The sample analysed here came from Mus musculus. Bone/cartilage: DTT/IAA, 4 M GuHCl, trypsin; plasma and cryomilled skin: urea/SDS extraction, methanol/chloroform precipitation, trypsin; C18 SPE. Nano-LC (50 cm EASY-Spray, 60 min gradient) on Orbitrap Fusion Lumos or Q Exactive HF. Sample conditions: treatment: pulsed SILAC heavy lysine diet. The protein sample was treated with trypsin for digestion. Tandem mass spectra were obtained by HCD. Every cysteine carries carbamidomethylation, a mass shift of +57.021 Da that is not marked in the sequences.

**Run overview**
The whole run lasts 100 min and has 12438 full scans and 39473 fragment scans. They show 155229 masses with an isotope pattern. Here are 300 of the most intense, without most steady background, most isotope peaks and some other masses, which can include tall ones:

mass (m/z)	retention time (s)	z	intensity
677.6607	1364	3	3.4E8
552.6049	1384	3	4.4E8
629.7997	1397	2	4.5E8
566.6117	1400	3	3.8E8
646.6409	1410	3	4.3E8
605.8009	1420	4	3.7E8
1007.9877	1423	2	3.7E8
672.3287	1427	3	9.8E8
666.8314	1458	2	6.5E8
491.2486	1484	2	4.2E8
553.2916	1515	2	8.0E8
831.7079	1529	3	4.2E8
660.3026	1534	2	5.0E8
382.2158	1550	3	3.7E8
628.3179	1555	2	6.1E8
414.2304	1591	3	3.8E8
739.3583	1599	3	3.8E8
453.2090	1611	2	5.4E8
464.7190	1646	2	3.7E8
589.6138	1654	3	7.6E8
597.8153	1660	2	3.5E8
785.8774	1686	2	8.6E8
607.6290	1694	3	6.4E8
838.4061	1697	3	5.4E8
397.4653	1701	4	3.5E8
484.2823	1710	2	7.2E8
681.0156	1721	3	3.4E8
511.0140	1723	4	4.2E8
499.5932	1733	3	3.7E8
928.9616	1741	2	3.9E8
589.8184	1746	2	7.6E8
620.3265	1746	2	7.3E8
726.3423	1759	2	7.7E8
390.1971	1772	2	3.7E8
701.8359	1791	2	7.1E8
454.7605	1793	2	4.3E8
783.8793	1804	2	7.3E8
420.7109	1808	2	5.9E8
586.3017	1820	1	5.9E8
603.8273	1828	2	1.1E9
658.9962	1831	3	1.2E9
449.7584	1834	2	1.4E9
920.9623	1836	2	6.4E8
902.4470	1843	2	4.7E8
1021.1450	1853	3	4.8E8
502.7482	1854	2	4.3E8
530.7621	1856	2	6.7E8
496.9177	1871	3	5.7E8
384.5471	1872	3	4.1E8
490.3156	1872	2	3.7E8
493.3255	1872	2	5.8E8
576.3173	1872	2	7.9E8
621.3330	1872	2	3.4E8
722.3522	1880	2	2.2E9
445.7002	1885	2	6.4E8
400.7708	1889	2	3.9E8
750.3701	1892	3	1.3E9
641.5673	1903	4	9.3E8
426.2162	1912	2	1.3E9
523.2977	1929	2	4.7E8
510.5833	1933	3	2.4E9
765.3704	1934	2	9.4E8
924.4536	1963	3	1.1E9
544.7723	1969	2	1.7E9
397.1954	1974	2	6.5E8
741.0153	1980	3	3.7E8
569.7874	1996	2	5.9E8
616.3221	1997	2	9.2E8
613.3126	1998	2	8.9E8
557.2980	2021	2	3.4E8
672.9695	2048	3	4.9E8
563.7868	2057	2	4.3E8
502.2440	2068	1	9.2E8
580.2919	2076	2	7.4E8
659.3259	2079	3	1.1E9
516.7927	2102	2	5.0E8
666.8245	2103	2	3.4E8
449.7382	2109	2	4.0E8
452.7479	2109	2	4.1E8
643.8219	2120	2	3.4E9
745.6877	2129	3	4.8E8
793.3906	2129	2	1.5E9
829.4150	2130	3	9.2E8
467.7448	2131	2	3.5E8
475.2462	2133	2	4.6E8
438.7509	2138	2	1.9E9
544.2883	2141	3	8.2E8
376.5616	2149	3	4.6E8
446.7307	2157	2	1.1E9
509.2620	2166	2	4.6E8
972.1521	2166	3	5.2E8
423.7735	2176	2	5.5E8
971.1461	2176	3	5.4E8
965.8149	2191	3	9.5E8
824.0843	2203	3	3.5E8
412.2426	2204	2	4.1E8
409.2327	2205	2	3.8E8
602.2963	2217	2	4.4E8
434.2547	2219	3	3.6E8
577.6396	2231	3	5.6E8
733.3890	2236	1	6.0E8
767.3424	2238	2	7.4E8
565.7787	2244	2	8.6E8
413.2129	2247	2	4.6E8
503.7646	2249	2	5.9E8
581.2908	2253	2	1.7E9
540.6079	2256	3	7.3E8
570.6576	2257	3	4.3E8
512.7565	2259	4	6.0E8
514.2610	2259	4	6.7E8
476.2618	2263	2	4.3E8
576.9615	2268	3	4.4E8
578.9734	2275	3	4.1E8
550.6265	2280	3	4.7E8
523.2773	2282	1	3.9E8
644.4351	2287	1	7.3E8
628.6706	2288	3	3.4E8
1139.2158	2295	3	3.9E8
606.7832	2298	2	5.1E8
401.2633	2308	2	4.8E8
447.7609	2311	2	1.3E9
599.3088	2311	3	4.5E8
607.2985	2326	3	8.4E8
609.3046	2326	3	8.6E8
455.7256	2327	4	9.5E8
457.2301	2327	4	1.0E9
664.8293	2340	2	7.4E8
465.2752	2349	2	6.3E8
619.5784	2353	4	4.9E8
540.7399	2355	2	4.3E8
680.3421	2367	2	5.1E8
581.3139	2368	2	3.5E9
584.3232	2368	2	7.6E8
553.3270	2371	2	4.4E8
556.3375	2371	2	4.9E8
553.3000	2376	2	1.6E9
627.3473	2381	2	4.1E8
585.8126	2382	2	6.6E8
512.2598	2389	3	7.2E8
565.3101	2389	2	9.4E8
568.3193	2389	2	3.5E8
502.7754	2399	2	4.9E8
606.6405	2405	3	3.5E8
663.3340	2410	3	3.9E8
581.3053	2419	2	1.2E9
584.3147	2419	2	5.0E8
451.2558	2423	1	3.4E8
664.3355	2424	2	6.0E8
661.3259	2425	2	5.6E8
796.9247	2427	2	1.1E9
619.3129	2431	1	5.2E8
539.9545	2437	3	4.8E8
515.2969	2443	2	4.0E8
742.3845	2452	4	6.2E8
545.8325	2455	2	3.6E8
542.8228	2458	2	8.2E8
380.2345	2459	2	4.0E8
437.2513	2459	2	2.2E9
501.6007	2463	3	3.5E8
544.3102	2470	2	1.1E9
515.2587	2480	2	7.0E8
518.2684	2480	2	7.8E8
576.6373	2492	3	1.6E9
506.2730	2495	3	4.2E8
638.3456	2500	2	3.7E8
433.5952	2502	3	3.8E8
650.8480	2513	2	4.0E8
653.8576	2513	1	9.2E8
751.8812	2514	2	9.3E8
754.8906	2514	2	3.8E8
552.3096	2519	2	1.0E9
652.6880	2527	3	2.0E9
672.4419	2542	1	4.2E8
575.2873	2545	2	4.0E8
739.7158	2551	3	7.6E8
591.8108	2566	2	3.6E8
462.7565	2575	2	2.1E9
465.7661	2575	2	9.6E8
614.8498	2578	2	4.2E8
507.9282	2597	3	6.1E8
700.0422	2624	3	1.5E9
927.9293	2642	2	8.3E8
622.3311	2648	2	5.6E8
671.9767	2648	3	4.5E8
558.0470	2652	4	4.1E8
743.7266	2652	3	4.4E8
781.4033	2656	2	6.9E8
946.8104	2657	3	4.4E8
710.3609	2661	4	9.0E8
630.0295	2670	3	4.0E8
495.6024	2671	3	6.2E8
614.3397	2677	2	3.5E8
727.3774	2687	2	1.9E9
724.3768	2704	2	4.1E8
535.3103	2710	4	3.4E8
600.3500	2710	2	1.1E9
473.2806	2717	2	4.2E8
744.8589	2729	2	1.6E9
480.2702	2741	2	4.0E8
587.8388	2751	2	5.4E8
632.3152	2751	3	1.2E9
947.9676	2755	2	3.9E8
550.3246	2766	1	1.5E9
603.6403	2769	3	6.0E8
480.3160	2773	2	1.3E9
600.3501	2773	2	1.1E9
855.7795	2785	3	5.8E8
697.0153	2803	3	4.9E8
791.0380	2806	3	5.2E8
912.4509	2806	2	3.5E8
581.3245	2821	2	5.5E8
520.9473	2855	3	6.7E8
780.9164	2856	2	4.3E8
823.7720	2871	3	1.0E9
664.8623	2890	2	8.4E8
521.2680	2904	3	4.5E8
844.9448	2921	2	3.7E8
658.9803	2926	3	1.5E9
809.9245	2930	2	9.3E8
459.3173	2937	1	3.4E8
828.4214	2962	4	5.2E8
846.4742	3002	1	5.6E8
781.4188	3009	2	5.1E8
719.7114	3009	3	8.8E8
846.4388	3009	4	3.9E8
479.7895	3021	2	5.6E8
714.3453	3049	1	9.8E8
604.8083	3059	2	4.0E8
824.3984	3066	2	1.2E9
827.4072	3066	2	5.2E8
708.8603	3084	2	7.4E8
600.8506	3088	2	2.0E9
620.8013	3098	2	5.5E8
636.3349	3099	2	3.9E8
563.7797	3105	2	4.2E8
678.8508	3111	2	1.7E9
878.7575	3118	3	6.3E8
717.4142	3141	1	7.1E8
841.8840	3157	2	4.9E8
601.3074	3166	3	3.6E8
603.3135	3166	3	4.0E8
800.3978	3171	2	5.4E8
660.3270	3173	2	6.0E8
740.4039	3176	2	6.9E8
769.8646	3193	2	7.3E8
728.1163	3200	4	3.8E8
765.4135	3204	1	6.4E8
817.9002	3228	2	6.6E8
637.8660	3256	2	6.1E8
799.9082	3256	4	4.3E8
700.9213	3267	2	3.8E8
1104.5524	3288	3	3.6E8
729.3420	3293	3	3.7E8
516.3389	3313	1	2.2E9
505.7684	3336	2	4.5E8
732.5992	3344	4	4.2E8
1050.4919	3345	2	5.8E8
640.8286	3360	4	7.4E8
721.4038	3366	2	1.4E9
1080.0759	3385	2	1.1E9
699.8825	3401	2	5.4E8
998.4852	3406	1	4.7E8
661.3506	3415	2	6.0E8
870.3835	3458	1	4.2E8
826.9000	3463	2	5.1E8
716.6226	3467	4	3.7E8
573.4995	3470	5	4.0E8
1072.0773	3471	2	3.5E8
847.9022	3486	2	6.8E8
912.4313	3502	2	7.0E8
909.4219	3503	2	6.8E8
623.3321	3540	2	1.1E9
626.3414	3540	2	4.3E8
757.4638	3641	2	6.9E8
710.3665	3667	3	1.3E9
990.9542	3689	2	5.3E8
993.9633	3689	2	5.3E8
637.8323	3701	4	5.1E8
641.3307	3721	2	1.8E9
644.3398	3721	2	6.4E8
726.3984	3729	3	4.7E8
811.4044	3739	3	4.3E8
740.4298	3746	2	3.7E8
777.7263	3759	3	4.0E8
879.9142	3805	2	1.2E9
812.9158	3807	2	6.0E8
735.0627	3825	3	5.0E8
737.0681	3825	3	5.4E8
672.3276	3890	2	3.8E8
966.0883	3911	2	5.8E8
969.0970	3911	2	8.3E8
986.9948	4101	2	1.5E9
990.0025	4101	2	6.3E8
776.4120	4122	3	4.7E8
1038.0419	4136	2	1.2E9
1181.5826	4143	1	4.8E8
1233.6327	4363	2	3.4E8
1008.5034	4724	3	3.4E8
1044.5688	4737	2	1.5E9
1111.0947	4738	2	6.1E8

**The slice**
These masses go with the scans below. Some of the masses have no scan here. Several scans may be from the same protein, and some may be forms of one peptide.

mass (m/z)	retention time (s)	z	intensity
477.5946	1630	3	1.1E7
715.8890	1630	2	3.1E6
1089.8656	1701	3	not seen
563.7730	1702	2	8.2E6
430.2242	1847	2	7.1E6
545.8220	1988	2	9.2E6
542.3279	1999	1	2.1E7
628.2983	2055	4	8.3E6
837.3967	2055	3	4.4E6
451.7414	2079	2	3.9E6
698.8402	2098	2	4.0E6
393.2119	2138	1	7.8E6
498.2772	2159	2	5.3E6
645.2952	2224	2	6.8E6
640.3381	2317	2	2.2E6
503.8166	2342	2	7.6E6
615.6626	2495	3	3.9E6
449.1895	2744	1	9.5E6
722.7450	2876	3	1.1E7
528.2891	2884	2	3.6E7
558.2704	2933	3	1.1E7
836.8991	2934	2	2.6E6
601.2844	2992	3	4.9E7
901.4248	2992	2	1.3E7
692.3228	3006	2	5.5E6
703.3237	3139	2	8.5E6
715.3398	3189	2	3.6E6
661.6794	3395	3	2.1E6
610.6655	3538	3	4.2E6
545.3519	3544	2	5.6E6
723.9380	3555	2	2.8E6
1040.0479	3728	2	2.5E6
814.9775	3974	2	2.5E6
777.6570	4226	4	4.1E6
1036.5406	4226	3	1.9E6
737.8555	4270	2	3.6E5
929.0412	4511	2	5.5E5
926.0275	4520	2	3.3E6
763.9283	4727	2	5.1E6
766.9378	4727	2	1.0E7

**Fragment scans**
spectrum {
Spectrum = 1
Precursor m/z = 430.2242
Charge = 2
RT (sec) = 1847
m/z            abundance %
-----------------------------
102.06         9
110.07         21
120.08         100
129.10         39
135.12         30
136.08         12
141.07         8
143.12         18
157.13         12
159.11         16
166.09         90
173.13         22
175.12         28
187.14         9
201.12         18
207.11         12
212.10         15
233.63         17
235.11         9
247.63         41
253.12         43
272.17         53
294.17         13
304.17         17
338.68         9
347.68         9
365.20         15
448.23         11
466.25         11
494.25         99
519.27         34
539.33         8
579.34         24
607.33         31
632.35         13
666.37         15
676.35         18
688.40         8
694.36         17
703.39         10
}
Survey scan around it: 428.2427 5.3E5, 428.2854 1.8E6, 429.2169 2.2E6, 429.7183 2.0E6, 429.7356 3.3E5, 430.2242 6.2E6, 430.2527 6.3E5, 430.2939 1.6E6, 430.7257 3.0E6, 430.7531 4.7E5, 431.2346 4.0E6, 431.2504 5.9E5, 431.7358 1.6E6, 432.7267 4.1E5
Putative IDs: {"RHAELSF": 0.95}
From: Collagen alpha-2(VI) chain (Col6a2, Q02788)
What each peak is:
102.06  Imm-E
110.07  Imm-H
120.08  Imm-F
166.09  y1
173.13  int(LS-CO)
201.12  int(LS)
235.11  y2-H2O
247.63  b4^2+
253.12  y2
294.17  b2
304.17  b5^2+
338.68  b6-H2O^2+
347.68  b6^2+
365.20  b3
466.25  a4
494.25  b4
579.34  a5
607.33  b5
666.37  a6
676.35  b6-H2O
694.36  b6

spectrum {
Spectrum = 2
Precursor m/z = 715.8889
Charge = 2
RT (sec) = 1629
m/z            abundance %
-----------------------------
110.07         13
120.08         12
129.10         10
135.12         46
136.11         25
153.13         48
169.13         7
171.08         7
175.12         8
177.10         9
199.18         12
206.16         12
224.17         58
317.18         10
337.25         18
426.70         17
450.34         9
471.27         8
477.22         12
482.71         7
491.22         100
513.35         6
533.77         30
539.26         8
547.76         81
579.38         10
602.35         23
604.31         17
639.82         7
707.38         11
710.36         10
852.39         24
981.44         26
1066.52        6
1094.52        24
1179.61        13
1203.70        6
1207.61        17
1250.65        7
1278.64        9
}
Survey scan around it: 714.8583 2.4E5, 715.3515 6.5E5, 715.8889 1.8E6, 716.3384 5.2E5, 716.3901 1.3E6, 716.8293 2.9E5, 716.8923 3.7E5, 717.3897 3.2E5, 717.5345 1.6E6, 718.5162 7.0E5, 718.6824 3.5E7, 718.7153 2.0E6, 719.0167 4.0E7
Putative IDs: {"M(+15.99)EGQR(+6.02)VEELLAK(+6.02)": 0.90}
From: Ribosome biogenesis regulatory protein homolog (Rrs1, Q9CYH6)
What each peak is:
135.12  y1-H2O
136.11  y1-NH3
153.13  y1
206.16  y2-H2O
224.17  y2
337.25  y3
426.70  b7^2+
450.34  y4
482.71  b8-NH3^2+
491.22  b8^2+
539.26  b9-NH3^2+
547.76  b9^2+
579.38  y5
604.31  b10^2+
639.82  b11^2+
707.38  prec-NH3^2+
852.39  b7
981.44  b8
1066.52  a9
1094.52  b9
1179.61  a10
1207.61  b10
1250.65  a11
1278.64  b11

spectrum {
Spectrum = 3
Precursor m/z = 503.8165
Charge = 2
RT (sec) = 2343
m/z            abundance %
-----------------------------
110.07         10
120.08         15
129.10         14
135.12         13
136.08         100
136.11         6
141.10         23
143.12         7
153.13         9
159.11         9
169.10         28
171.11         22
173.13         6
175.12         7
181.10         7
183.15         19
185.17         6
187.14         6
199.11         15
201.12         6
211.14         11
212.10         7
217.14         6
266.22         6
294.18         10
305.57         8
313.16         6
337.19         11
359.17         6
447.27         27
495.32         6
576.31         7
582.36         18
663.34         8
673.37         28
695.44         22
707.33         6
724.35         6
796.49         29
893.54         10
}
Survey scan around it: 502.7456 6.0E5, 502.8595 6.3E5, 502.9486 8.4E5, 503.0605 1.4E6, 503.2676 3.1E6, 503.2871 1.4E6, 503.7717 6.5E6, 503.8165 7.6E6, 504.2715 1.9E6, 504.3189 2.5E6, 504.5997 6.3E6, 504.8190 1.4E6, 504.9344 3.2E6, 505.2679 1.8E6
Putative IDs: {"IPTISTQLK(+6.02)": 0.99}
From: Vinculin (Vcl, Q64727)
What each peak is:
135.12  y1-H2O
136.11  y1-NH3
153.13  y1
183.15  a2
211.14  b2
266.22  y2
294.18  b3-H2O
447.27  y8^2+
495.32  y4
582.36  y5
695.44  y6
796.49  y7
893.54  y8

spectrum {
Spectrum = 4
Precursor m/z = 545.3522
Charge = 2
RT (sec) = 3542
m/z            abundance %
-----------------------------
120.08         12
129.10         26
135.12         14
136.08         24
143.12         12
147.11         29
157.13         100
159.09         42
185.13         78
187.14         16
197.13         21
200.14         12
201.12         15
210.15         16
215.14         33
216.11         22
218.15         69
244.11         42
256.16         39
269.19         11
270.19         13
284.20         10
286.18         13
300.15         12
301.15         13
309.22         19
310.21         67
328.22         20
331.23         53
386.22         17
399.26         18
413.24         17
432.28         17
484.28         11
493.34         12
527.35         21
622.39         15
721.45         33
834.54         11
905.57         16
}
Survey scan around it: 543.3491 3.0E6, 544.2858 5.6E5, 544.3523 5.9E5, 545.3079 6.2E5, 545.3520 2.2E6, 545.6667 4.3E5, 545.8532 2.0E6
Putative IDs: {"IAALFMK(+6.02)VGK(+6.02)": 0.90}
From: Small G protein signaling modulator 1 (Sgsm1, Q8BPQ7)
What each peak is:
120.08  Imm-F
135.12  y1-H2O
157.13  a2
185.13  b2
210.15  y2
256.16  b3
309.22  y3
834.54  y7
905.57  y8

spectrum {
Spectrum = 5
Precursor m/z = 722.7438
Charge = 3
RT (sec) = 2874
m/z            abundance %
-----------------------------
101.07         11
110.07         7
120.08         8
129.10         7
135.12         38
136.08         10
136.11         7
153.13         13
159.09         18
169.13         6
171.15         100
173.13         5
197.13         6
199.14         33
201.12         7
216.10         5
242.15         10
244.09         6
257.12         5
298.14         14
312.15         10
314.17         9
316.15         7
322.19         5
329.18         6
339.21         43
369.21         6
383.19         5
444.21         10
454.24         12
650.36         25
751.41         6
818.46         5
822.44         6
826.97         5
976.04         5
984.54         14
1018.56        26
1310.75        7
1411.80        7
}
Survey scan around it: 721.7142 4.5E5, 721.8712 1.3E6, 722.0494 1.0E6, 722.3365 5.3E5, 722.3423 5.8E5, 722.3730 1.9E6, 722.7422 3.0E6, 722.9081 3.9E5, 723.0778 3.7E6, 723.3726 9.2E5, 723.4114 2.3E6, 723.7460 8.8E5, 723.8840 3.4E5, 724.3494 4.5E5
Putative IDs: {"VVDSLQLTGTK(+6.02)PVATPVDWK(+6.02)": 0.99}
From: Peroxiredoxin-6 (Prdx6, O08709)
What each peak is:
101.07  Imm-Q
135.12  y1-H2O
136.11  y1-NH3
153.13  y1
159.09  Imm-W
169.13  int(PV-CO)
171.15  a2
173.13  int(SL-CO)
197.13  int(PV)
199.14  b2
201.12  int(SL)
242.15  int(LQ)
298.14  int(DSL-H2O)
312.15  int(PVD)
314.17  b3
316.15  int(DSL)
322.19  y2-NH3
329.18  int(SLQ)
339.21  y2
369.21  int(PVAT)
383.19  b4-H2O
444.21  int(DSLQ)
454.24  y3
650.36  y5
751.41  y6
818.46  y15-NH3^2+
822.44  y7
826.97  y15^2+
976.04  y18-NH3^2+
984.54  y18^2+
1018.56  y9
1310.75  y12
1411.80  y13

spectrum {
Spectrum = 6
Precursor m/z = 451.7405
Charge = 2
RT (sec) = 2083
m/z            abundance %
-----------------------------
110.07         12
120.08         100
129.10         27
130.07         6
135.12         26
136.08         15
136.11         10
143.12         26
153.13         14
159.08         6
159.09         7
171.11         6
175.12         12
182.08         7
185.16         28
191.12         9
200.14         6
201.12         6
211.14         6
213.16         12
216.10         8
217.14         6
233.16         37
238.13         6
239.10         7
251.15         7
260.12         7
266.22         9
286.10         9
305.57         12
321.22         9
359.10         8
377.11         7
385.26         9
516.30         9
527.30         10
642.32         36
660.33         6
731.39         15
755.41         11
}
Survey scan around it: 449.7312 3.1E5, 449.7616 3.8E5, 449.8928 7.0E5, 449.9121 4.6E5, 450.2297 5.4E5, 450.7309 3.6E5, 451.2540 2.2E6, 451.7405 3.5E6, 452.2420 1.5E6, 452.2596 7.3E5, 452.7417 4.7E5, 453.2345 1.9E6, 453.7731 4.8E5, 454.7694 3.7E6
Putative IDs: {"FIDCTLK(+6.02)": 0.99}
From: Kelch-like protein 41 (Klhl41, A2AUC9)
What each peak is:
120.08  Imm-F
135.12  y1-H2O
136.11  y1-NH3
153.13  y1
233.16  a2
266.22  y2
359.10  int(DCT-H2O)
377.11  int(DCT)
527.30  y4
642.32  y5
755.41  y6

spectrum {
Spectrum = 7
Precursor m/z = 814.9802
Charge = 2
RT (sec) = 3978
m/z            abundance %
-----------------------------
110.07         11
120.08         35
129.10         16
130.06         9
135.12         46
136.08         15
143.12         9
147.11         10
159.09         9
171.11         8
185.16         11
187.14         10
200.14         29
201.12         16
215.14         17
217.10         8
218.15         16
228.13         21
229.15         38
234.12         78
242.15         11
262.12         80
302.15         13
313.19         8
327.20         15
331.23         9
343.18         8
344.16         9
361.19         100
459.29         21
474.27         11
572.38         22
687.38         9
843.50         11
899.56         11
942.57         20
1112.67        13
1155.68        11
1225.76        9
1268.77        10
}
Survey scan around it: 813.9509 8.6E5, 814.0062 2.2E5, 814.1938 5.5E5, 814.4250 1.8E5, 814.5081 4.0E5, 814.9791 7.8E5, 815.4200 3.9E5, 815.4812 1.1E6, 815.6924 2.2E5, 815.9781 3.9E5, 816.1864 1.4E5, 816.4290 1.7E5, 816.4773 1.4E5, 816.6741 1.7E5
Putative IDs: {"NFVINVVNR(+0.98)LGAIAK": 0.99}
From: Collagen alpha-2(VI) chain (Col6a2, Q02788)
What each peak is:
120.08  Imm-F
129.10  y1-H2O
143.12  int(LG-CO)
147.11  y1
171.11  int(LG)
200.14  y2-H2O
201.12  y2-NH3
218.15  y2
228.13  int(IN)
234.12  a2
242.15  int(LGA)
262.12  b2
313.19  int(NVV)
327.20  int(VIN)
331.23  y3
343.18  b3-H2O
344.16  b3-NH3
361.19  b3
459.29  y5
474.27  b4
572.38  y6
687.38  b6
843.50  y8
942.57  y9
1155.68  y11
1268.77  y12

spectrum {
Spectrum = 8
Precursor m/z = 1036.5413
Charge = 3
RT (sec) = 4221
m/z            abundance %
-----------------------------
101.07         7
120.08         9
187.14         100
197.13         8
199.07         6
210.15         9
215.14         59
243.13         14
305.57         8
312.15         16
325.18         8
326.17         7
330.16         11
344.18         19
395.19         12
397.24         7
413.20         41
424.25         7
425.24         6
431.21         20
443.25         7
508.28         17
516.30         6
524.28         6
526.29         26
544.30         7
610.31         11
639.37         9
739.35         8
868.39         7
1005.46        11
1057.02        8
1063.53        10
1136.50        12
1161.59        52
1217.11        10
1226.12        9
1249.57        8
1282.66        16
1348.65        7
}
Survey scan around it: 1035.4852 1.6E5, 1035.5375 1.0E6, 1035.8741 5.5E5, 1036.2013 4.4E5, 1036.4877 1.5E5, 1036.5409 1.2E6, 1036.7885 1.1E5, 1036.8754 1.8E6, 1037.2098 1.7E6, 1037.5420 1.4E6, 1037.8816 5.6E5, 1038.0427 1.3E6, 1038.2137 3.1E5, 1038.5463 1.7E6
Putative IDs: {"TIESILEPVAQQISHLVIMHEEGEVDGK(+6.02)": 0.99}
From: Vinculin (Vcl, Q64727)
What each peak is:
101.07  Imm-Q
187.14  a2
197.13  b2-H2O
210.15  y2
215.14  b2
243.13  int(IE)
312.15  int(IES-H2O)
325.18  y3
326.17  b3-H2O
330.16  int(IES)
344.18  b3
413.20  b4-H2O
424.25  y4
431.21  b4
443.25  int(IESI)
516.30  a5
524.28  int(PVAQQ)
526.29  b5-H2O
544.30  b5
610.31  y6
639.37  b6-H2O
739.35  y7
868.39  y8
1005.46  y9
1063.53  y19^2+
1136.50  y10
1161.59  y21^2+
1217.11  y22-H2O^2+
1226.12  y22^2+
1249.57  y11
1282.66  y23^2+
1348.65  y12

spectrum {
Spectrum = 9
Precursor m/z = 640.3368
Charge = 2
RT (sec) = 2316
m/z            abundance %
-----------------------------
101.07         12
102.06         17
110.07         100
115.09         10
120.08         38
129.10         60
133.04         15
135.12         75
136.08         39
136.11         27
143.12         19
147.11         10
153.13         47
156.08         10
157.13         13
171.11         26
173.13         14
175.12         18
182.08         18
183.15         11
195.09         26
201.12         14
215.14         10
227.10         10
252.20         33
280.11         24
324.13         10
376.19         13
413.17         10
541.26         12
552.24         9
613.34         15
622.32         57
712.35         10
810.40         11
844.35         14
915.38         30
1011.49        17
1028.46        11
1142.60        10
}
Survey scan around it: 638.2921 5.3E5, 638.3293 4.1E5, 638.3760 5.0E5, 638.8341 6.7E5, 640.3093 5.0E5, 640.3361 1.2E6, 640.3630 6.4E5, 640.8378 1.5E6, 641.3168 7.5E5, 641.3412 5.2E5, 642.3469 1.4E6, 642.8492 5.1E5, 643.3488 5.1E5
Putative IDs: {"HGEIDYEAIVK(+6.02)": 0.99}
From: 26S proteasome regulatory subunit 10B (Psmc6, P62334)
What each peak is:
102.06  Imm-E
110.07  Imm-H
135.12  y1-H2O
136.08  Imm-Y
136.11  y1-NH3
153.13  y1
195.09  b2
252.20  y2
324.13  b3
552.24  b5
844.35  b7
915.38  b8
1028.46  b9
1142.60  y10

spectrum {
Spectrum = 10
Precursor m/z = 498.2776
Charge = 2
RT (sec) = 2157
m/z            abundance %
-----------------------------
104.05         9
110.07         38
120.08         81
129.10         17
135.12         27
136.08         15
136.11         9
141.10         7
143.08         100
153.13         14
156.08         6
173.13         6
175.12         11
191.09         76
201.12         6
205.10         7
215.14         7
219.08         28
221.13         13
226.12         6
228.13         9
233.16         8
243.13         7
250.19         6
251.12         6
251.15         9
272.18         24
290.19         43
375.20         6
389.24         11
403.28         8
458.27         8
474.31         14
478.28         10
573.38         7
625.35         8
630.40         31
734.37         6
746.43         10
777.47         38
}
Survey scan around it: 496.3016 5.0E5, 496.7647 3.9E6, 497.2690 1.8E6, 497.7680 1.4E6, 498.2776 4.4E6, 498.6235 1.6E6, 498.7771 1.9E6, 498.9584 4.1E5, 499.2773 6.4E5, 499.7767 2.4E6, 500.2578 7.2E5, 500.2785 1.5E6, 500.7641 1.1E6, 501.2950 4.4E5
Putative IDs: {"SMFGVAIHK(+6.02)": 0.99}
From: Kelch-like protein 41 (Klhl41, A2AUC9)
What each peak is:
104.05  Imm-M
110.07  Imm-H
120.08  Imm-F
135.12  y1-H2O
136.11  y1-NH3
153.13  y1
191.09  a2
205.10  int(FG)
219.08  b2
228.13  int(GVA)
251.15  int(IH)
272.18  y2-H2O
290.19  y2
375.20  int(FGVA)
389.24  y7^2+
403.28  y3
474.31  y4
573.38  y5
630.40  y6
777.47  y7

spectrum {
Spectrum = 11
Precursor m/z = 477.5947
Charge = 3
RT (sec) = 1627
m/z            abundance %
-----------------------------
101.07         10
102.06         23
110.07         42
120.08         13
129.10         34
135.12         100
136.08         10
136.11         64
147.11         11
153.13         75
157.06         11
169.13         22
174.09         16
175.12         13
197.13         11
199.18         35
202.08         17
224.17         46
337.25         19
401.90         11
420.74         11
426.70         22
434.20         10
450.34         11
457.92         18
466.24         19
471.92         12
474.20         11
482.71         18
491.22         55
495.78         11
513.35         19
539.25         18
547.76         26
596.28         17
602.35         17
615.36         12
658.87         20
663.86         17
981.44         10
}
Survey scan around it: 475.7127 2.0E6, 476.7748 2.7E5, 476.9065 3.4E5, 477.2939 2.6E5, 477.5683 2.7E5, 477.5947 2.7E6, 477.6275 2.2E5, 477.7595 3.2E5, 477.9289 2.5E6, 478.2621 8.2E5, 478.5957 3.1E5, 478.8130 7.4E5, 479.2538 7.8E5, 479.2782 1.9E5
The same neutral mass as scan 2, in a different charge state and at about the same time. The peaks in common include that scan's b7^2+, b8, b8^2+, b9^2+, y1, y2, y3 and y4.
Putative IDs: {"M(+15.99)EGQR(+6.02)VEELLAK(+6.02)": 0.80, "none of these": 0.20}
From: Ribosome biogenesis regulatory protein homolog (Rrs1, Q9CYH6), if the peptide is right
What each peak is:
101.07  Imm-Q
102.06  Imm-E
135.12  y1-H2O
136.11  y1-NH3
153.13  y1
224.17  y2
337.25  y3
426.70  b7^2+
450.34  y4
471.92  prec-NH3^3+
482.71  b8-NH3^2+
491.22  b8^2+
539.25  b9-NH3^2+
547.76  b9^2+
981.44  b8

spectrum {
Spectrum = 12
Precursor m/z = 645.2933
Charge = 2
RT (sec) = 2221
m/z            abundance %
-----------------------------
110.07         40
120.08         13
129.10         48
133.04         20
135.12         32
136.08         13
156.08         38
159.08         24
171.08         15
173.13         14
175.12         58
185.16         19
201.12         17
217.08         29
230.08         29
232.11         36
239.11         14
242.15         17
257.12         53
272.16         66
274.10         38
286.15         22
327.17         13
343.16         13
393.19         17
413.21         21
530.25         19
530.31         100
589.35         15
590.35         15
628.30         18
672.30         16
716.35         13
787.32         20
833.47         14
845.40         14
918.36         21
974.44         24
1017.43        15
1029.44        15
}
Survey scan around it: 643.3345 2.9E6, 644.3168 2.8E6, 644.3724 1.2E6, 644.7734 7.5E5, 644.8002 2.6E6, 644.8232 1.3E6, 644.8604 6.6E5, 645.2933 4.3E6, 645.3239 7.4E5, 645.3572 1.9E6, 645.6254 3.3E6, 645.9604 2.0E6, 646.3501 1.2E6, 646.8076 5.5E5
Putative IDs: {"DSLEESVHSMR": 0.99}
From: Collagen alpha-2(VI) chain (Col6a2, Q02788)
What each peak is:
110.07  Imm-H
175.12  y1
393.19  y3
530.25  y4
716.35  y6
845.40  y7
974.44  y8

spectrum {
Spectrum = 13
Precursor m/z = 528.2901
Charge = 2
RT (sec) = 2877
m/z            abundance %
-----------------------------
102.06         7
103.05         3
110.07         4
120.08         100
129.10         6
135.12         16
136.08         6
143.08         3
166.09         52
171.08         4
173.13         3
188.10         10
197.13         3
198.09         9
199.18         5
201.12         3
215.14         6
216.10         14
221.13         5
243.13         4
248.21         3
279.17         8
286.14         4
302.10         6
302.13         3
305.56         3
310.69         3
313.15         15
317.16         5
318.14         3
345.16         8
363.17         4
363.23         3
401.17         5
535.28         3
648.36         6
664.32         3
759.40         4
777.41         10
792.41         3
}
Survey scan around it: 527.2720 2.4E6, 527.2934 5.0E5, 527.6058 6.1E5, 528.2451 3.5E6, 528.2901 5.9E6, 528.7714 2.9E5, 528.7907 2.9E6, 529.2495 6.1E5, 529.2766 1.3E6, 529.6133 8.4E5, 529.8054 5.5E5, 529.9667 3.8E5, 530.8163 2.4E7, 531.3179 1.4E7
Putative IDs: no confident match

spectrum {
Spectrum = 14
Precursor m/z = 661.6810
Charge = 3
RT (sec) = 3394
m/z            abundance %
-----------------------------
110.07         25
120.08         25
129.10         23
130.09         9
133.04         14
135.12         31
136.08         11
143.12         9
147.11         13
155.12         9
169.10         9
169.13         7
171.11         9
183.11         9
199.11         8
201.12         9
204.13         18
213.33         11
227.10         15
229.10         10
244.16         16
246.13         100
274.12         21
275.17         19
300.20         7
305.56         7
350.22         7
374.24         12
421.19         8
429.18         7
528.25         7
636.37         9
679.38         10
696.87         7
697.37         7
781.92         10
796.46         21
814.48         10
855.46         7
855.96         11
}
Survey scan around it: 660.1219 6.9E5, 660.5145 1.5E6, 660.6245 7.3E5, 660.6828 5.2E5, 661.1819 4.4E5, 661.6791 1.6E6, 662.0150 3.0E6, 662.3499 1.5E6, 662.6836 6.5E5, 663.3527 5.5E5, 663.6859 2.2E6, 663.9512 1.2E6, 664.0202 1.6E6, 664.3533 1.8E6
Putative IDs: {"CLFGLGEVDDKIYVVAGK": 0.90}
From: Kelch-like protein 41 (Klhl41, A2AUC9)
What each peak is:
120.08  Imm-F
129.10  y1-H2O
130.09  y1-NH3
133.04  a1
136.08  Imm-Y
143.12  int(GL-CO)
147.11  y1
171.11  int(GL)
204.13  y2
246.13  a2
274.12  b2
275.17  y3
374.24  y4
421.19  b3
636.37  y6
696.87  y13^2+
697.37  y13^2+ 13C
781.92  y15^2+
855.46  y16^2+
855.96  y16^2+ 13C

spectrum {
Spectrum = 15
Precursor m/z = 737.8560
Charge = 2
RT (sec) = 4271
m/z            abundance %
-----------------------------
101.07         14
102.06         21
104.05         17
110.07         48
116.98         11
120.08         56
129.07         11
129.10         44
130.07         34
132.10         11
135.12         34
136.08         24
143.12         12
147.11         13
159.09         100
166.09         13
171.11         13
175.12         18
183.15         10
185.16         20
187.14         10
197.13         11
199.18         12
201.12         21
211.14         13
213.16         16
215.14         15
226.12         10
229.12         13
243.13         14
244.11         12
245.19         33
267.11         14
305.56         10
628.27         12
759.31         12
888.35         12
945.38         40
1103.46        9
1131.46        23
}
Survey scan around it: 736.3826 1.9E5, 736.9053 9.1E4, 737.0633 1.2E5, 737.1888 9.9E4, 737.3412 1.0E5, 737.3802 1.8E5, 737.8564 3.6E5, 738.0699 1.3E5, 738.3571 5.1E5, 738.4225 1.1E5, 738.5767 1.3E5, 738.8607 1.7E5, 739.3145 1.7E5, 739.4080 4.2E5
Putative IDs: {"HEFVDMEGWVLL": 0.99}
From: Laminin subunit alpha-5 (Lama5, Q61001)
What each peak is:
102.06  Imm-E
104.05  Imm-M
110.07  Imm-H
120.08  Imm-F
132.10  y1
159.09  Imm-W
185.16  int(VL-CO)
213.16  int(VL)
244.11  int(GW)
245.19  y2
267.11  b2
628.27  b5
759.31  b6
888.35  b7
945.38  b8
1103.46  a9
1131.46  b9

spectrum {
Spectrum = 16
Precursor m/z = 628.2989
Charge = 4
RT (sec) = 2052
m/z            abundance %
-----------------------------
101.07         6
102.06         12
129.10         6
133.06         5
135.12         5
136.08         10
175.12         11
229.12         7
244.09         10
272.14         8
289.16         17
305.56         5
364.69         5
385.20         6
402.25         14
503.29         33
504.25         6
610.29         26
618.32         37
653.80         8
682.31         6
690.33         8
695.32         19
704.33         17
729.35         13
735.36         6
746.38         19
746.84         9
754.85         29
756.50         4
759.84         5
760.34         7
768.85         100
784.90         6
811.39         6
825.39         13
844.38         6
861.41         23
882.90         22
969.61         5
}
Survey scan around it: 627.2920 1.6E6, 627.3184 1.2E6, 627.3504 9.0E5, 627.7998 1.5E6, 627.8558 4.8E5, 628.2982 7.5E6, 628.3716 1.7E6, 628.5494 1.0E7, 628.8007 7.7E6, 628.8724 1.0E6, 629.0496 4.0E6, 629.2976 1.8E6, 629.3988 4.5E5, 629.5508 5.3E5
Putative IDs: {"RNNYATMRPDSTEIDQDTINR": 0.99}
From: Collagen alpha-2(VI) chain (Col6a2, Q02788)
What each peak is:
101.07  Imm-Q
102.06  Imm-E
136.08  Imm-Y
175.12  y1
229.12  int(ID)
244.09  int(DQ)
272.14  y2-NH3
289.16  y2
364.69  y6-H2O^2+
385.20  b3
402.25  y3
503.29  y4
610.29  b10^2+
618.32  y5
653.80  b11^2+
695.32  b12-H2O^2+
704.33  b12^2+
729.35  y6-NH3
746.38  y6
759.84  b13-H2O^2+
760.34  b13-NH3^2+
768.85  b13^2+
825.39  b14^2+
844.38  y7-NH3
861.41  y7
882.90  b15^2+

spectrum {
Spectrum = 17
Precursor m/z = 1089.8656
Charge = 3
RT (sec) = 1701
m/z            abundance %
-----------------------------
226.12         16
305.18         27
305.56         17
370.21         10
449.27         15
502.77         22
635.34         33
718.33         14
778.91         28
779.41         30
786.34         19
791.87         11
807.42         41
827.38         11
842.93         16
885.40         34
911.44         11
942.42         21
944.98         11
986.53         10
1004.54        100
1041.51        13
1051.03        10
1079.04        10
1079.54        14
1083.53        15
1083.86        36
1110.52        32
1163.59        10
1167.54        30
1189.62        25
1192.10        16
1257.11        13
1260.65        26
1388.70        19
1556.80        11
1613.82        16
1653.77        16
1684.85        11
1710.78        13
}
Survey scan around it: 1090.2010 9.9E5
Putative IDs: unknown

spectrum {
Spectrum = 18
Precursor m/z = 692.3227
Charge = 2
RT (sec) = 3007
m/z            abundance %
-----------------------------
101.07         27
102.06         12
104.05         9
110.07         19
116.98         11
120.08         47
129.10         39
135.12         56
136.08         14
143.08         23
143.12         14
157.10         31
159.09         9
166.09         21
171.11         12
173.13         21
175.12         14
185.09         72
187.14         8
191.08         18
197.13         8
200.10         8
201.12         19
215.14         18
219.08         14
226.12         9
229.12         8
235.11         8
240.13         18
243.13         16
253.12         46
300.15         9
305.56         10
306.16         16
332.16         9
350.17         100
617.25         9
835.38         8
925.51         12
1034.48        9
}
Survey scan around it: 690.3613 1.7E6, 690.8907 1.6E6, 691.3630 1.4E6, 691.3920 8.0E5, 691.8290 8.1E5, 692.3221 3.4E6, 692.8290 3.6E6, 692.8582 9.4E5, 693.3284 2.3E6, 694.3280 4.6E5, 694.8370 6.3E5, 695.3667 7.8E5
Putative IDs: {"EKDFDSLAQPSF": 0.80, "none of these": 0.20}
From: Collagen alpha-2(VI) chain (Col6a2, Q02788), if the peptide is right
What each peak is:
101.07  Imm-Q
102.06  a1
120.08  Imm-F
166.09  y1
235.11  y2-H2O
240.13  b2-H2O
253.12  y2
332.16  y3-H2O
350.17  y3
617.25  b5-H2O
835.38  b7
1034.48  b9

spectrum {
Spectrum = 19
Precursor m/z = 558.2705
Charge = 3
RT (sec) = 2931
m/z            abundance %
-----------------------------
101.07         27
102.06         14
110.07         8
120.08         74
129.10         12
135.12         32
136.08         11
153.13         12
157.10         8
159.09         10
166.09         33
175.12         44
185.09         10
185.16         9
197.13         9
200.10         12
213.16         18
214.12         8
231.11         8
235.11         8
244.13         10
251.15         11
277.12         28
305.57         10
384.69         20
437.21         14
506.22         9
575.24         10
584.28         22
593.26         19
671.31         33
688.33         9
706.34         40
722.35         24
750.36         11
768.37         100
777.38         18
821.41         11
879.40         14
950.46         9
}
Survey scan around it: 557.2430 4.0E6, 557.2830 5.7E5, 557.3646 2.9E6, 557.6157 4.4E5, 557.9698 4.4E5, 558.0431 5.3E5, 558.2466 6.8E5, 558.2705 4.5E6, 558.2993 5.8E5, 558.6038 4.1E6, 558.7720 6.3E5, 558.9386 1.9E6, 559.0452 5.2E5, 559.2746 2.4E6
Putative IDs: {"KDFDSLAQPSFFDR": 0.99}
From: Collagen alpha-2(VI) chain (Col6a2, Q02788)
What each peak is:
101.07  Imm-Q
120.08  Imm-F
157.10  int(PS-CO)
175.12  y1
185.09  int(PS)
200.10  int(AQ)
235.11  int(SF)
244.13  b2
384.69  y6^2+
437.21  y3
506.22  b4
575.24  b5-H2O
584.28  y4
593.26  b5
671.31  y5
688.33  b6-H2O
706.34  b6
750.36  y6-H2O
768.37  y6
777.38  b7
879.40  y7-NH3

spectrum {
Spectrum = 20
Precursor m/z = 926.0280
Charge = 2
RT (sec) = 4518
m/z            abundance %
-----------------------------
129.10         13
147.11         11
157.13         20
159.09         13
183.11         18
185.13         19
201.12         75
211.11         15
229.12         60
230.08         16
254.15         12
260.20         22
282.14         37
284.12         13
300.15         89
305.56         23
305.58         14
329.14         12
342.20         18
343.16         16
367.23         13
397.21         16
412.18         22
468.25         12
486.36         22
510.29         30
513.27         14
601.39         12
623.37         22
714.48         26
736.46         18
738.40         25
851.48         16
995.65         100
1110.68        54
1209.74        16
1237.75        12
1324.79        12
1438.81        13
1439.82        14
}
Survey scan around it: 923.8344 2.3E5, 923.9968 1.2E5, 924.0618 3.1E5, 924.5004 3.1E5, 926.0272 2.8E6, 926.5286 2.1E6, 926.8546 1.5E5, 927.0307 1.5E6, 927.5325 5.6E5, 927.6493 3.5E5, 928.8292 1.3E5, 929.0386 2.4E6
Putative IDs: {"EVALDNVDPAILDLIIK": 0.99}
From: Kelch-like protein 41 (Klhl41, A2AUC9)
What each peak is:
129.10  y1-H2O
147.11  y1
157.13  int(AL-CO)
185.13  int(AL)
201.12  a2
211.11  b2-H2O
229.12  b2
230.08  int(DN)
260.20  y2
282.14  b3-H2O
284.12  int(DPA)
300.15  b3
329.14  int(DNV)
342.20  int(ILD)
343.16  int(LDN)
397.21  int(DPAI)
486.36  y4
510.29  int(PAILD)
601.39  y5
623.37  int(PAILDL)
714.48  y6
995.65  y9
1110.68  y10
1209.74  y11
1438.81  y13
1439.82  y13 13C

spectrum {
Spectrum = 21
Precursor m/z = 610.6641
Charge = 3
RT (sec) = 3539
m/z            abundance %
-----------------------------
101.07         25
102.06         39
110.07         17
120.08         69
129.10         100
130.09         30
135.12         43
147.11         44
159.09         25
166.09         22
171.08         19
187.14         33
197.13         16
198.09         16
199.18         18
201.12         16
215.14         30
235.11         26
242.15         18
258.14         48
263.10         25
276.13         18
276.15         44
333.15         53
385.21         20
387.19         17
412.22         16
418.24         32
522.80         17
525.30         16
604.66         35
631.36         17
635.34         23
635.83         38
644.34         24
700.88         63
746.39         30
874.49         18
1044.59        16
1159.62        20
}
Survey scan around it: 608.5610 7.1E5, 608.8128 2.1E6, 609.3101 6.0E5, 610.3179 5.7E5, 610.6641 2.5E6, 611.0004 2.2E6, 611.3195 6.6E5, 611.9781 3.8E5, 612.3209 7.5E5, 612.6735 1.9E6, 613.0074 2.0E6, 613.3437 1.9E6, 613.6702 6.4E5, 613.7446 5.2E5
Putative IDs: {"QSTLLQDGLKDLLEEK": 0.99}
From: Kelch-like protein 41 (Klhl41, A2AUC9)
What each peak is:
101.07  a1
102.06  Imm-E
129.10  y1-H2O
130.09  y1-NH3
147.11  y1
187.14  int(TL-CO)
197.13  int(TL-H2O)
198.09  b2-H2O
215.14  int(TL)
242.15  int(LQ)
258.14  y2-H2O
276.15  y2
387.19  y3-H2O
412.22  b4-H2O
522.80  y9^2+
525.30  b5-H2O
604.66  prec-H2O^3+
631.36  y5
635.34  y11-H2O^2+
635.83  y11-NH3^2+
644.34  y11^2+
700.88  y12^2+
746.39  y6
874.49  y7
1044.59  y9
1159.62  y10

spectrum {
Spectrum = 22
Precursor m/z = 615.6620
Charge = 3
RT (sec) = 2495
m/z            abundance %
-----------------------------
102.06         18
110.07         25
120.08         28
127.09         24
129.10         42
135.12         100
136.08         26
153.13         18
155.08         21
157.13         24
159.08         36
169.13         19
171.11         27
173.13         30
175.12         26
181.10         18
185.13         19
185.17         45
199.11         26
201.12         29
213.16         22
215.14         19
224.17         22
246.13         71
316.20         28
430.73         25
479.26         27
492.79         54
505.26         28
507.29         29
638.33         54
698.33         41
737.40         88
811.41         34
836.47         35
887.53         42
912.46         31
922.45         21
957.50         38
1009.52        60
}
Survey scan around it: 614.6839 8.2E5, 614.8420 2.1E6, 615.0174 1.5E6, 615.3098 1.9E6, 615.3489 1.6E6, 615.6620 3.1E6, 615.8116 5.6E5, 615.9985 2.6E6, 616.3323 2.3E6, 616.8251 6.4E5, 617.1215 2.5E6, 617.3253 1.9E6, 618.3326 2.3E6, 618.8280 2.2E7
Putative IDs: {"K(+6.02)GESVMVVPTLSEEEAK(+6.02)": 0.99}
From: Peroxiredoxin-6 (Prdx6, O08709)
What each peak is:
102.06  Imm-E
135.12  y1-H2O
153.13  y1
175.12  b2-NH3
224.17  y2
505.26  y9^2+
507.29  b5
638.33  b6
698.33  y6
737.40  b7
811.41  y7
836.47  b8
912.46  y8
1009.52  y9

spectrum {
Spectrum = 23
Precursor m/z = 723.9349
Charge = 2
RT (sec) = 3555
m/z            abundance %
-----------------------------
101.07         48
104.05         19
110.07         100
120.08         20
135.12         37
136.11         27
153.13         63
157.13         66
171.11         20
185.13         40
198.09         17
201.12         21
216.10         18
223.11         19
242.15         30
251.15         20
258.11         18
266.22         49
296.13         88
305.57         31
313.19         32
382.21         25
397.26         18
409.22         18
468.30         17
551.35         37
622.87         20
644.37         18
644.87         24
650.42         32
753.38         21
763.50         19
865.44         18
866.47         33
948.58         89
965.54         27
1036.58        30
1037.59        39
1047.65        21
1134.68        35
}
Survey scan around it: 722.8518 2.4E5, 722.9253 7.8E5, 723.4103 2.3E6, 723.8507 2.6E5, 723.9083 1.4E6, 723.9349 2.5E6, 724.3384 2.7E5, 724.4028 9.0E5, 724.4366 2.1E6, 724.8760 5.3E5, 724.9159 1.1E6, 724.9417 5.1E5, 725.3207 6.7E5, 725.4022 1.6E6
Putative IDs: {"ALQSVGQIVGEVLK(+6.02)": 0.99}
From: 26S proteasome regulatory subunit 10B (Psmc6, P62334)
What each peak is:
101.07  Imm-Q
135.12  y1-H2O
136.11  y1-NH3
153.13  y1
157.13  a2
185.13  b2
198.09  int(QS-H2O)
216.10  int(QS)
242.15  int(LQ)
266.22  y2
313.19  b3
382.21  b4-H2O
551.35  y5
622.87  y12-H2O^2+
650.42  y6
763.50  y7
948.58  y9
1047.65  y10
1134.68  y11

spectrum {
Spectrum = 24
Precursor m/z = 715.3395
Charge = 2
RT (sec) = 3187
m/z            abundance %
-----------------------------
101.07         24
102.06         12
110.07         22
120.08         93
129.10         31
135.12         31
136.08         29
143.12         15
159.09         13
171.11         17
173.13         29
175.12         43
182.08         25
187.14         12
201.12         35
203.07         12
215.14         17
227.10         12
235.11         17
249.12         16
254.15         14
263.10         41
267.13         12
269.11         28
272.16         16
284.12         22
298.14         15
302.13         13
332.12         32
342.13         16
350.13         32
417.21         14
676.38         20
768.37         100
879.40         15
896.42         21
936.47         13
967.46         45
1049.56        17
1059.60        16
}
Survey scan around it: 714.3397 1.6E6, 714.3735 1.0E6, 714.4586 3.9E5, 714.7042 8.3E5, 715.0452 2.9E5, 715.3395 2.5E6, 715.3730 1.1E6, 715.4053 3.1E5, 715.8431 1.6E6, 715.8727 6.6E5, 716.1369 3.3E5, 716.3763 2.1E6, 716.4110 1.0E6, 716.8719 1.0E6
Relative to scan 19, this peptide measures about 243.13 Da lighter. Shared peaks include that scan's y1 and y6. Moved by the same mass: that scan's b4 to 263.10 (b2 here), b5 to 350.13 (b3 here).
Putative IDs: {"FDSLAQPSFFDR": 0.99}
From: Collagen alpha-2(VI) chain (Col6a2, Q02788)
What each peak is:
101.07  Imm-Q
120.08  Imm-F
173.13  int(SL-CO)
175.12  y1
201.12  int(SL)
203.07  int(DS)
235.11  a2
254.15  int(SLA-H2O)
263.10  b2
272.16  int(SLA)
332.12  b3-H2O
350.13  b3
768.37  y6
879.40  y7-NH3
896.42  y7
967.46  y8

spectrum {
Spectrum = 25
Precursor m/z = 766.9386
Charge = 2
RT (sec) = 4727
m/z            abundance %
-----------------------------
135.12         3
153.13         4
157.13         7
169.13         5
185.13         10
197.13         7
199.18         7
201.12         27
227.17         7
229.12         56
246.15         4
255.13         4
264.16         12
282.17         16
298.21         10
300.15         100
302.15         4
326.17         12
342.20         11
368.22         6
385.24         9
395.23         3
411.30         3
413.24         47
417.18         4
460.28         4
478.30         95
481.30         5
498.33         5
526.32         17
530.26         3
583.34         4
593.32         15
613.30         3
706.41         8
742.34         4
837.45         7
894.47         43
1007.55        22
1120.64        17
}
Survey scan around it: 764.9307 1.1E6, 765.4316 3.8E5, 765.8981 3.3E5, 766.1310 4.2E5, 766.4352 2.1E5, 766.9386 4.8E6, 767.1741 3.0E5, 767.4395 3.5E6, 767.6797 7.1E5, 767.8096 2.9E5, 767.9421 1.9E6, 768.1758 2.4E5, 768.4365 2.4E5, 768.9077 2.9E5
Putative IDs: {"DLAILLGMLDPVEK(+6.02)": 0.99}
From: Peroxiredoxin-6 (Prdx6, O08709)
What each peak is:
135.12  y1-H2O
153.13  y1
157.13  int(LA-CO)
169.13  int(PV-CO)
185.13  int(LA)
197.13  int(PV)
199.18  int(IL-CO)
201.12  a2
227.17  int(IL)
229.12  b2
264.16  y2-H2O
282.17  y2
298.21  int(LAI)
300.15  b3
302.15  int(LGM)
326.17  int(LDP)
385.24  a4
395.23  b4-H2O
411.30  int(LAIL)
413.24  b4
417.18  int(GMLD)
460.28  y4-H2O
478.30  y4
498.33  a5
526.32  b5
593.32  y5
706.41  y6
837.45  y7
894.47  y8
1007.55  y9
1120.64  y10

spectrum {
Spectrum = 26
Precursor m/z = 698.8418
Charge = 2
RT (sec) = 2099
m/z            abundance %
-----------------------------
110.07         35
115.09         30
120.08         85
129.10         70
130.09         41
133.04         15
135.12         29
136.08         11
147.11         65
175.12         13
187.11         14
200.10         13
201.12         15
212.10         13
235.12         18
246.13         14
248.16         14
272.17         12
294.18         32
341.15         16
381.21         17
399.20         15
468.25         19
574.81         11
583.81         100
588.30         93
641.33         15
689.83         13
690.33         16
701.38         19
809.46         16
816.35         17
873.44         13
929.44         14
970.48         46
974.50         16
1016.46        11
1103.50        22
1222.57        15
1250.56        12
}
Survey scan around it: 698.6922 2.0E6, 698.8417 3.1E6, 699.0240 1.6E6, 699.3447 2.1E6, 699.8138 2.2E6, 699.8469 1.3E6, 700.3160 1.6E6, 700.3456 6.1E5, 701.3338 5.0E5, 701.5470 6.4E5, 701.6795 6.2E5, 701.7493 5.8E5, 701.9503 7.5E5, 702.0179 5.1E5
Putative IDs: {"DDERVNSLSSFK": 0.99}
From: Collagen alpha-2(VI) chain (Col6a2, Q02788)
What each peak is:
120.08  Imm-F
129.10  y1-H2O
130.09  y1-NH3
147.11  y1
201.12  int(SL)
294.18  y2
381.21  y3
468.25  y4
574.81  y10-H2O^2+
583.81  y10^2+
641.33  y11^2+
689.83  prec-H2O^2+
690.33  prec-NH3^2+
816.35  b7
929.44  b8
1016.46  b9
1103.50  b10
1222.57  a11
1250.56  b11

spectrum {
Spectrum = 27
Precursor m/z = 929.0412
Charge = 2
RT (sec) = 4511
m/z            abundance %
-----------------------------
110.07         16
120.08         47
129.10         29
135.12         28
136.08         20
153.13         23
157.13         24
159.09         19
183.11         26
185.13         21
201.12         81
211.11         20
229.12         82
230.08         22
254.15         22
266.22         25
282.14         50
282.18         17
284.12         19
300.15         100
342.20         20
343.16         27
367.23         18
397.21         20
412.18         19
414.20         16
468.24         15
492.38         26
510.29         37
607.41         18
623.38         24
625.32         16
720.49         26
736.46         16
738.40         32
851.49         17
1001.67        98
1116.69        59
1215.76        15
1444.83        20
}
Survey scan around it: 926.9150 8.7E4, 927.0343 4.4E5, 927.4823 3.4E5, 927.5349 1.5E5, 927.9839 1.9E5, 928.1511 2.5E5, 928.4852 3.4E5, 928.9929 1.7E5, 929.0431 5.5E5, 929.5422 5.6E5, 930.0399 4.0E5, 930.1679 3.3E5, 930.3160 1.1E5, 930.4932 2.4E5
Against scan 20, the neutral mass is about 6.03 Da heavier. Recurring here: scan 20's b2 and b3. Shifted by that mass: that scan's y2 to 266.22, y4 to 492.38, y5 to 607.41, y6 to 720.49, y9 to 1001.67.
Putative IDs: {"EVALDNVDPAILDLIIK(+6.02)": 0.99}
From: Kelch-like protein 41 (Klhl41, A2AUC9)
What each peak is:
135.12  y1-H2O
153.13  y1
157.13  int(AL-CO)
185.13  int(AL)
201.12  a2
211.11  b2-H2O
229.12  b2
230.08  int(DN)
266.22  y2
282.14  b3-H2O
282.18  int(PAI)
284.12  int(DPA)
300.15  b3
342.20  int(ILD)
343.16  int(LDN)
397.21  int(DPAI)
414.20  int(ALDN)
492.38  y4
510.29  int(PAILD)
607.41  y5
623.38  int(PAILDL)
720.49  y6
1001.67  y9
1116.69  y10
1215.76  y11
1444.83  y13

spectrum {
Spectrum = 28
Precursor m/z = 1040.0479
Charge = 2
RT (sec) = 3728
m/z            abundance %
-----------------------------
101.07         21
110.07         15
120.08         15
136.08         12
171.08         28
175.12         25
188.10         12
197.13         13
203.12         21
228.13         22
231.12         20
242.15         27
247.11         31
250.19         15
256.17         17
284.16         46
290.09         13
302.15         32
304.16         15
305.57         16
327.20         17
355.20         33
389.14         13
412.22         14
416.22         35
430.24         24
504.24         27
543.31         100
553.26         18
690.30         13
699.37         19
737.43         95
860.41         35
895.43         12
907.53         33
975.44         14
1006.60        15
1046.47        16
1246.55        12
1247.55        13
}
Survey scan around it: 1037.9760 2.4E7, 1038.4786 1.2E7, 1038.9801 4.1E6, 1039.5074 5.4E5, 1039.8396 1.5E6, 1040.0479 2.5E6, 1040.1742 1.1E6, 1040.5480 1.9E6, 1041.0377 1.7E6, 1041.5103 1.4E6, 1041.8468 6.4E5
Putative IDs: {"QLDNVTSEWVGLPPLPSAR": 0.85, "none of these": 0.15}
From: Kelch-like protein 41 (Klhl41, A2AUC9)
What each peak is:
101.07  a1
175.12  y1
242.15  b2
430.24  y4
553.26  b5-NH3
737.43  y7
907.53  y9
1006.60  y10

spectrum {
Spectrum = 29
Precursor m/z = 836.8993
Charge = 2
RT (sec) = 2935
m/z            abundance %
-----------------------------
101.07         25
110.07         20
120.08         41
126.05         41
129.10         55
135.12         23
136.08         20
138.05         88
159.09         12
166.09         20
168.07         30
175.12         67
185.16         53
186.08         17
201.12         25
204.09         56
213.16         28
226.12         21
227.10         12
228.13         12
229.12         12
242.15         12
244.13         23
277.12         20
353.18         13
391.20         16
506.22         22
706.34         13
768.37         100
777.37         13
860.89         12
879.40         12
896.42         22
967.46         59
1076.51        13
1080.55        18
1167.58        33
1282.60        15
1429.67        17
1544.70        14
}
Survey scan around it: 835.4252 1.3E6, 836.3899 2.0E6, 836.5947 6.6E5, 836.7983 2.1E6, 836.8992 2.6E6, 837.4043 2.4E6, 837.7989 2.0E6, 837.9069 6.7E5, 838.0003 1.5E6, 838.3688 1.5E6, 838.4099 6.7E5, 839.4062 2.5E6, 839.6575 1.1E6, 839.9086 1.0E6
The same neutral mass as scan 19, at another charge and at about the same time. The peaks in common include scan 19's b2, b4, b6, b7, y1 and y6.
Putative IDs: {"KDFDSLAQPSFFDR": 0.99}
From: Collagen alpha-2(VI) chain (Col6a2, Q02788)
What each peak is:
101.07  Imm-Q
120.08  Imm-F
175.12  y1
201.12  int(SL)
226.12  b2-H2O
227.10  b2-NH3
244.13  b2
391.20  b3
506.22  b4
706.34  b6
768.37  y6
777.37  b7
879.40  y7-NH3
896.42  y7
967.46  y8
1080.55  y9
1167.58  y10
1282.60  y11
1429.67  y12
1544.70  y13

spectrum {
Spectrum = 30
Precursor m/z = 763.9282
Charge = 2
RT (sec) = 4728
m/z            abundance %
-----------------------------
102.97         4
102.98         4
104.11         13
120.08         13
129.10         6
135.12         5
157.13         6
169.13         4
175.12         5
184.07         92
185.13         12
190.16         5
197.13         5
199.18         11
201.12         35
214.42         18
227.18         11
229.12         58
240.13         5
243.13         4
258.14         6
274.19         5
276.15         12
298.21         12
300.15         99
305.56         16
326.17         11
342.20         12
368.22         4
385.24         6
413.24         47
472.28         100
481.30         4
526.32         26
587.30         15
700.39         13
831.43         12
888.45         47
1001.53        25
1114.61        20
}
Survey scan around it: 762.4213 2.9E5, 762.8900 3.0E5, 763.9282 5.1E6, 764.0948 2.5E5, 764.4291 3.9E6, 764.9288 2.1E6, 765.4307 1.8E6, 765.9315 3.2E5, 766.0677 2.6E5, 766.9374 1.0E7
Compared with scan 25, this peptide measures about 6.02 Da lighter. The peaks in common include that scan's b2, b3, b4 and b5. Moved by the same mass: that scan's y2 to 276.15, y4 to 472.28, y5 to 587.30, y6 to 700.39, y7 to 831.43.
Putative IDs: {"DLAILLGMLDPVEK": 0.99}
From: Peroxiredoxin-6 (Prdx6, O08709)
What each peak is:
129.10  y1-H2O
157.13  int(LA-CO)
169.13  int(PV-CO)
185.13  int(LA)
197.13  int(PV)
199.18  int(IL-CO)
201.12  a2
227.18  int(IL)
229.12  b2
258.14  y2-H2O
276.15  y2
298.21  int(LAI)
300.15  b3
326.17  int(LDP)
385.24  a4
413.24  b4
472.28  y4
526.32  b5
587.30  y5
700.39  y6
831.43  y7
888.45  y8
1001.53  y9
1114.61  y10

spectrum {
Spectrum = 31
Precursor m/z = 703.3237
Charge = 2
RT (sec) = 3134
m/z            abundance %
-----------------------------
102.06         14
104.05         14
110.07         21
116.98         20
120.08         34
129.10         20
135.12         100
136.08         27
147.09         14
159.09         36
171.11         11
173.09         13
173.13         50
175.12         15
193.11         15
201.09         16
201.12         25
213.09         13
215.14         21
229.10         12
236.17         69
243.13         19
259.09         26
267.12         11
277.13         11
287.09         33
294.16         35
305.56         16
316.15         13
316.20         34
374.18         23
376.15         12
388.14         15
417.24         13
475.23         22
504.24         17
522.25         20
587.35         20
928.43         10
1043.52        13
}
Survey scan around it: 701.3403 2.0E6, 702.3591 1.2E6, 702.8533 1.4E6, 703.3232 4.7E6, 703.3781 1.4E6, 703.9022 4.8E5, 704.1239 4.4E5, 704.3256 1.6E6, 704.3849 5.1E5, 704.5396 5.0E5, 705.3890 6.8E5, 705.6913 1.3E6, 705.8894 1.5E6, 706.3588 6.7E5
Putative IDs: no confident match

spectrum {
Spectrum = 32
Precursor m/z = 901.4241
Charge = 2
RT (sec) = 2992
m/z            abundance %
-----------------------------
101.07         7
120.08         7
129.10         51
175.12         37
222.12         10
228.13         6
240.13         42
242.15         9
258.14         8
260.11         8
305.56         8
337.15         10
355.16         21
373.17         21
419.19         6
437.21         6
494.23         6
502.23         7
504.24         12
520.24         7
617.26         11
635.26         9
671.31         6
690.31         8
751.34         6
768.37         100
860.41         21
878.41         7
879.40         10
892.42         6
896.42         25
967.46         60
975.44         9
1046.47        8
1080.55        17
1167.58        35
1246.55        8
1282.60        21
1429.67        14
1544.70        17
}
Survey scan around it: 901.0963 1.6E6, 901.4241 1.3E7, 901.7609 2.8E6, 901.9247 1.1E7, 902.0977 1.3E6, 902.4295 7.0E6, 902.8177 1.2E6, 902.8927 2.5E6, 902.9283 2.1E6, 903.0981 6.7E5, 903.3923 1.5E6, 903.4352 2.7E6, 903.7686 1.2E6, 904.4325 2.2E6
Against scan 19, this peptide measures about 129.04 Da heavier. Recurring here: scan 19's y1, y3, y5 and y6. Shifted by that mass: that scan's b2 to 373.17 (b3 here), b4 to 635.26 (b5 here).
Putative IDs: {"EKDFDSLAQPSFFDR": 0.99}
From: Collagen alpha-2(VI) chain (Col6a2, Q02788)
What each peak is:
101.07  Imm-Q
120.08  Imm-F
175.12  y1
240.13  b2-H2O
258.14  b2
355.16  b3-H2O
373.17  b3
437.21  y3
502.23  b4-H2O
520.24  b4
617.26  b5-H2O
635.26  b5
671.31  y5
751.34  y6-NH3
768.37  y6
878.41  y7-H2O
879.40  y7-NH3
892.42  prec-H2O^2+
896.42  y7
967.46  y8
1080.55  y9
1167.58  y10
1282.60  y11
1429.67  y12
1544.70  y13

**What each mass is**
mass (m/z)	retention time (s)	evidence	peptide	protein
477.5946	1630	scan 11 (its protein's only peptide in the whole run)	M(+15.99)EGQR(+6.02)VEELLAK(+6.02) (uncertain)	Rrs1, if the peptide is right (rests on one peptide)
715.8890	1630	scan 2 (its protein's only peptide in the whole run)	M(+15.99)EGQR(+6.02)VEELLAK(+6.02)	Rrs1 (rests on one peptide)
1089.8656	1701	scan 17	not assigned	-
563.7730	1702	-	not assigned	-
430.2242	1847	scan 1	RHAELSF	Col6a2
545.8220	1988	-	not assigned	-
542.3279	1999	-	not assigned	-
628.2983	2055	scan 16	RNNYATMRPDSTEIDQDTINR	Col6a2
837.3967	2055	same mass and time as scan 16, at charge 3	RNNYATMRPDSTEIDQDTINR	Col6a2
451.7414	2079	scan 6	FIDCTLK(+6.02)	Klhl41
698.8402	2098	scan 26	DDERVNSLSSFK	Col6a2
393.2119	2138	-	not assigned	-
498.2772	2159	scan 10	SMFGVAIHK(+6.02)	Klhl41
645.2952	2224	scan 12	DSLEESVHSMR	Col6a2
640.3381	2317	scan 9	HGEIDYEAIVK(+6.02)	Psmc6
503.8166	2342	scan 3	IPTISTQLK(+6.02)	Vcl
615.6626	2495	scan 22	K(+6.02)GESVMVVPTLSEEEAK(+6.02)	Prdx6
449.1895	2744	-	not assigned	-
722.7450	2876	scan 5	VVDSLQLTGTK(+6.02)PVATPVDWK(+6.02)	Prdx6
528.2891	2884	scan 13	not assigned	-
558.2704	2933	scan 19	KDFDSLAQPSFFDR	Col6a2
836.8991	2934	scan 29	KDFDSLAQPSFFDR	Col6a2
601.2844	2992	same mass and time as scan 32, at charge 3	EKDFDSLAQPSFFDR	Col6a2
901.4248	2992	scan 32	EKDFDSLAQPSFFDR	Col6a2
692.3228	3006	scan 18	EKDFDSLAQPSF (uncertain)	Col6a2, if the peptide is right
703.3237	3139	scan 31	not assigned	-
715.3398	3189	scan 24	FDSLAQPSFFDR	Col6a2
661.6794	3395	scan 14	CLFGLGEVDDKIYVVAGK	Klhl41
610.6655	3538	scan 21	QSTLLQDGLKDLLEEK	Klhl41
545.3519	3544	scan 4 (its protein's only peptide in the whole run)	IAALFMK(+6.02)VGK(+6.02)	Sgsm1 (rests on one peptide)
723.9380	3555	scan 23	ALQSVGQIVGEVLK(+6.02)	Psmc6
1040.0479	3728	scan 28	QLDNVTSEWVGLPPLPSAR	Klhl41
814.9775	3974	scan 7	NFVINVVNR(+0.98)LGAIAK	Col6a2
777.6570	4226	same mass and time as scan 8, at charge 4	TIESILEPVAQQISHLVIMHEEGEVDGK(+6.02)	Vcl
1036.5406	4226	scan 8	TIESILEPVAQQISHLVIMHEEGEVDGK(+6.02)	Vcl
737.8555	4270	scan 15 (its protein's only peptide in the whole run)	HEFVDMEGWVLL	Lama5 (rests on one peptide)
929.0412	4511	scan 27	EVALDNVDPAILDLIIK(+6.02)	Klhl41
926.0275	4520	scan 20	EVALDNVDPAILDLIIK	Klhl41
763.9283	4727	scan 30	DLAILLGMLDPVEK	Prdx6
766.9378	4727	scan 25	DLAILLGMLDPVEK(+6.02)	Prdx6

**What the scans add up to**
- Scans 1, 7, 12, 16, 19, 24, 26, 29 and 32: 8 peptides of Collagen alpha-2(VI) chain (Col6a2, Q02788). These scans cover residues 228-248, 651-665, 692-703, 953-959, 970-980 and 1014-1028 of its 1034 residues. Scan 18 may belong here too.
- Scans 3 and 8: 2 peptides of Vinculin (Vcl, Q64727). These scans cover residues 8-35 and 988-996 of its 1066 residues.
- Scans 5, 22, 25 and 30: 3 peptides of Peroxiredoxin-6 (Prdx6, O08709). These scans cover residues 109-122 and 163-199 of its 224 residues.
- Scans 6, 10, 14, 20, 21, 27 and 28: 6 peptides of Kelch-like protein 41 (Klhl41, A2AUC9). These scans cover residues 15-30, 32-38, 73-89, 370-406 and 486-494 of its 606 residues.
- Scans 9 and 23: 2 peptides of 26S proteasome regulatory subunit 10B (Psmc6, P62334). These scans cover residues 49-62 and 323-333 of its 389 residues.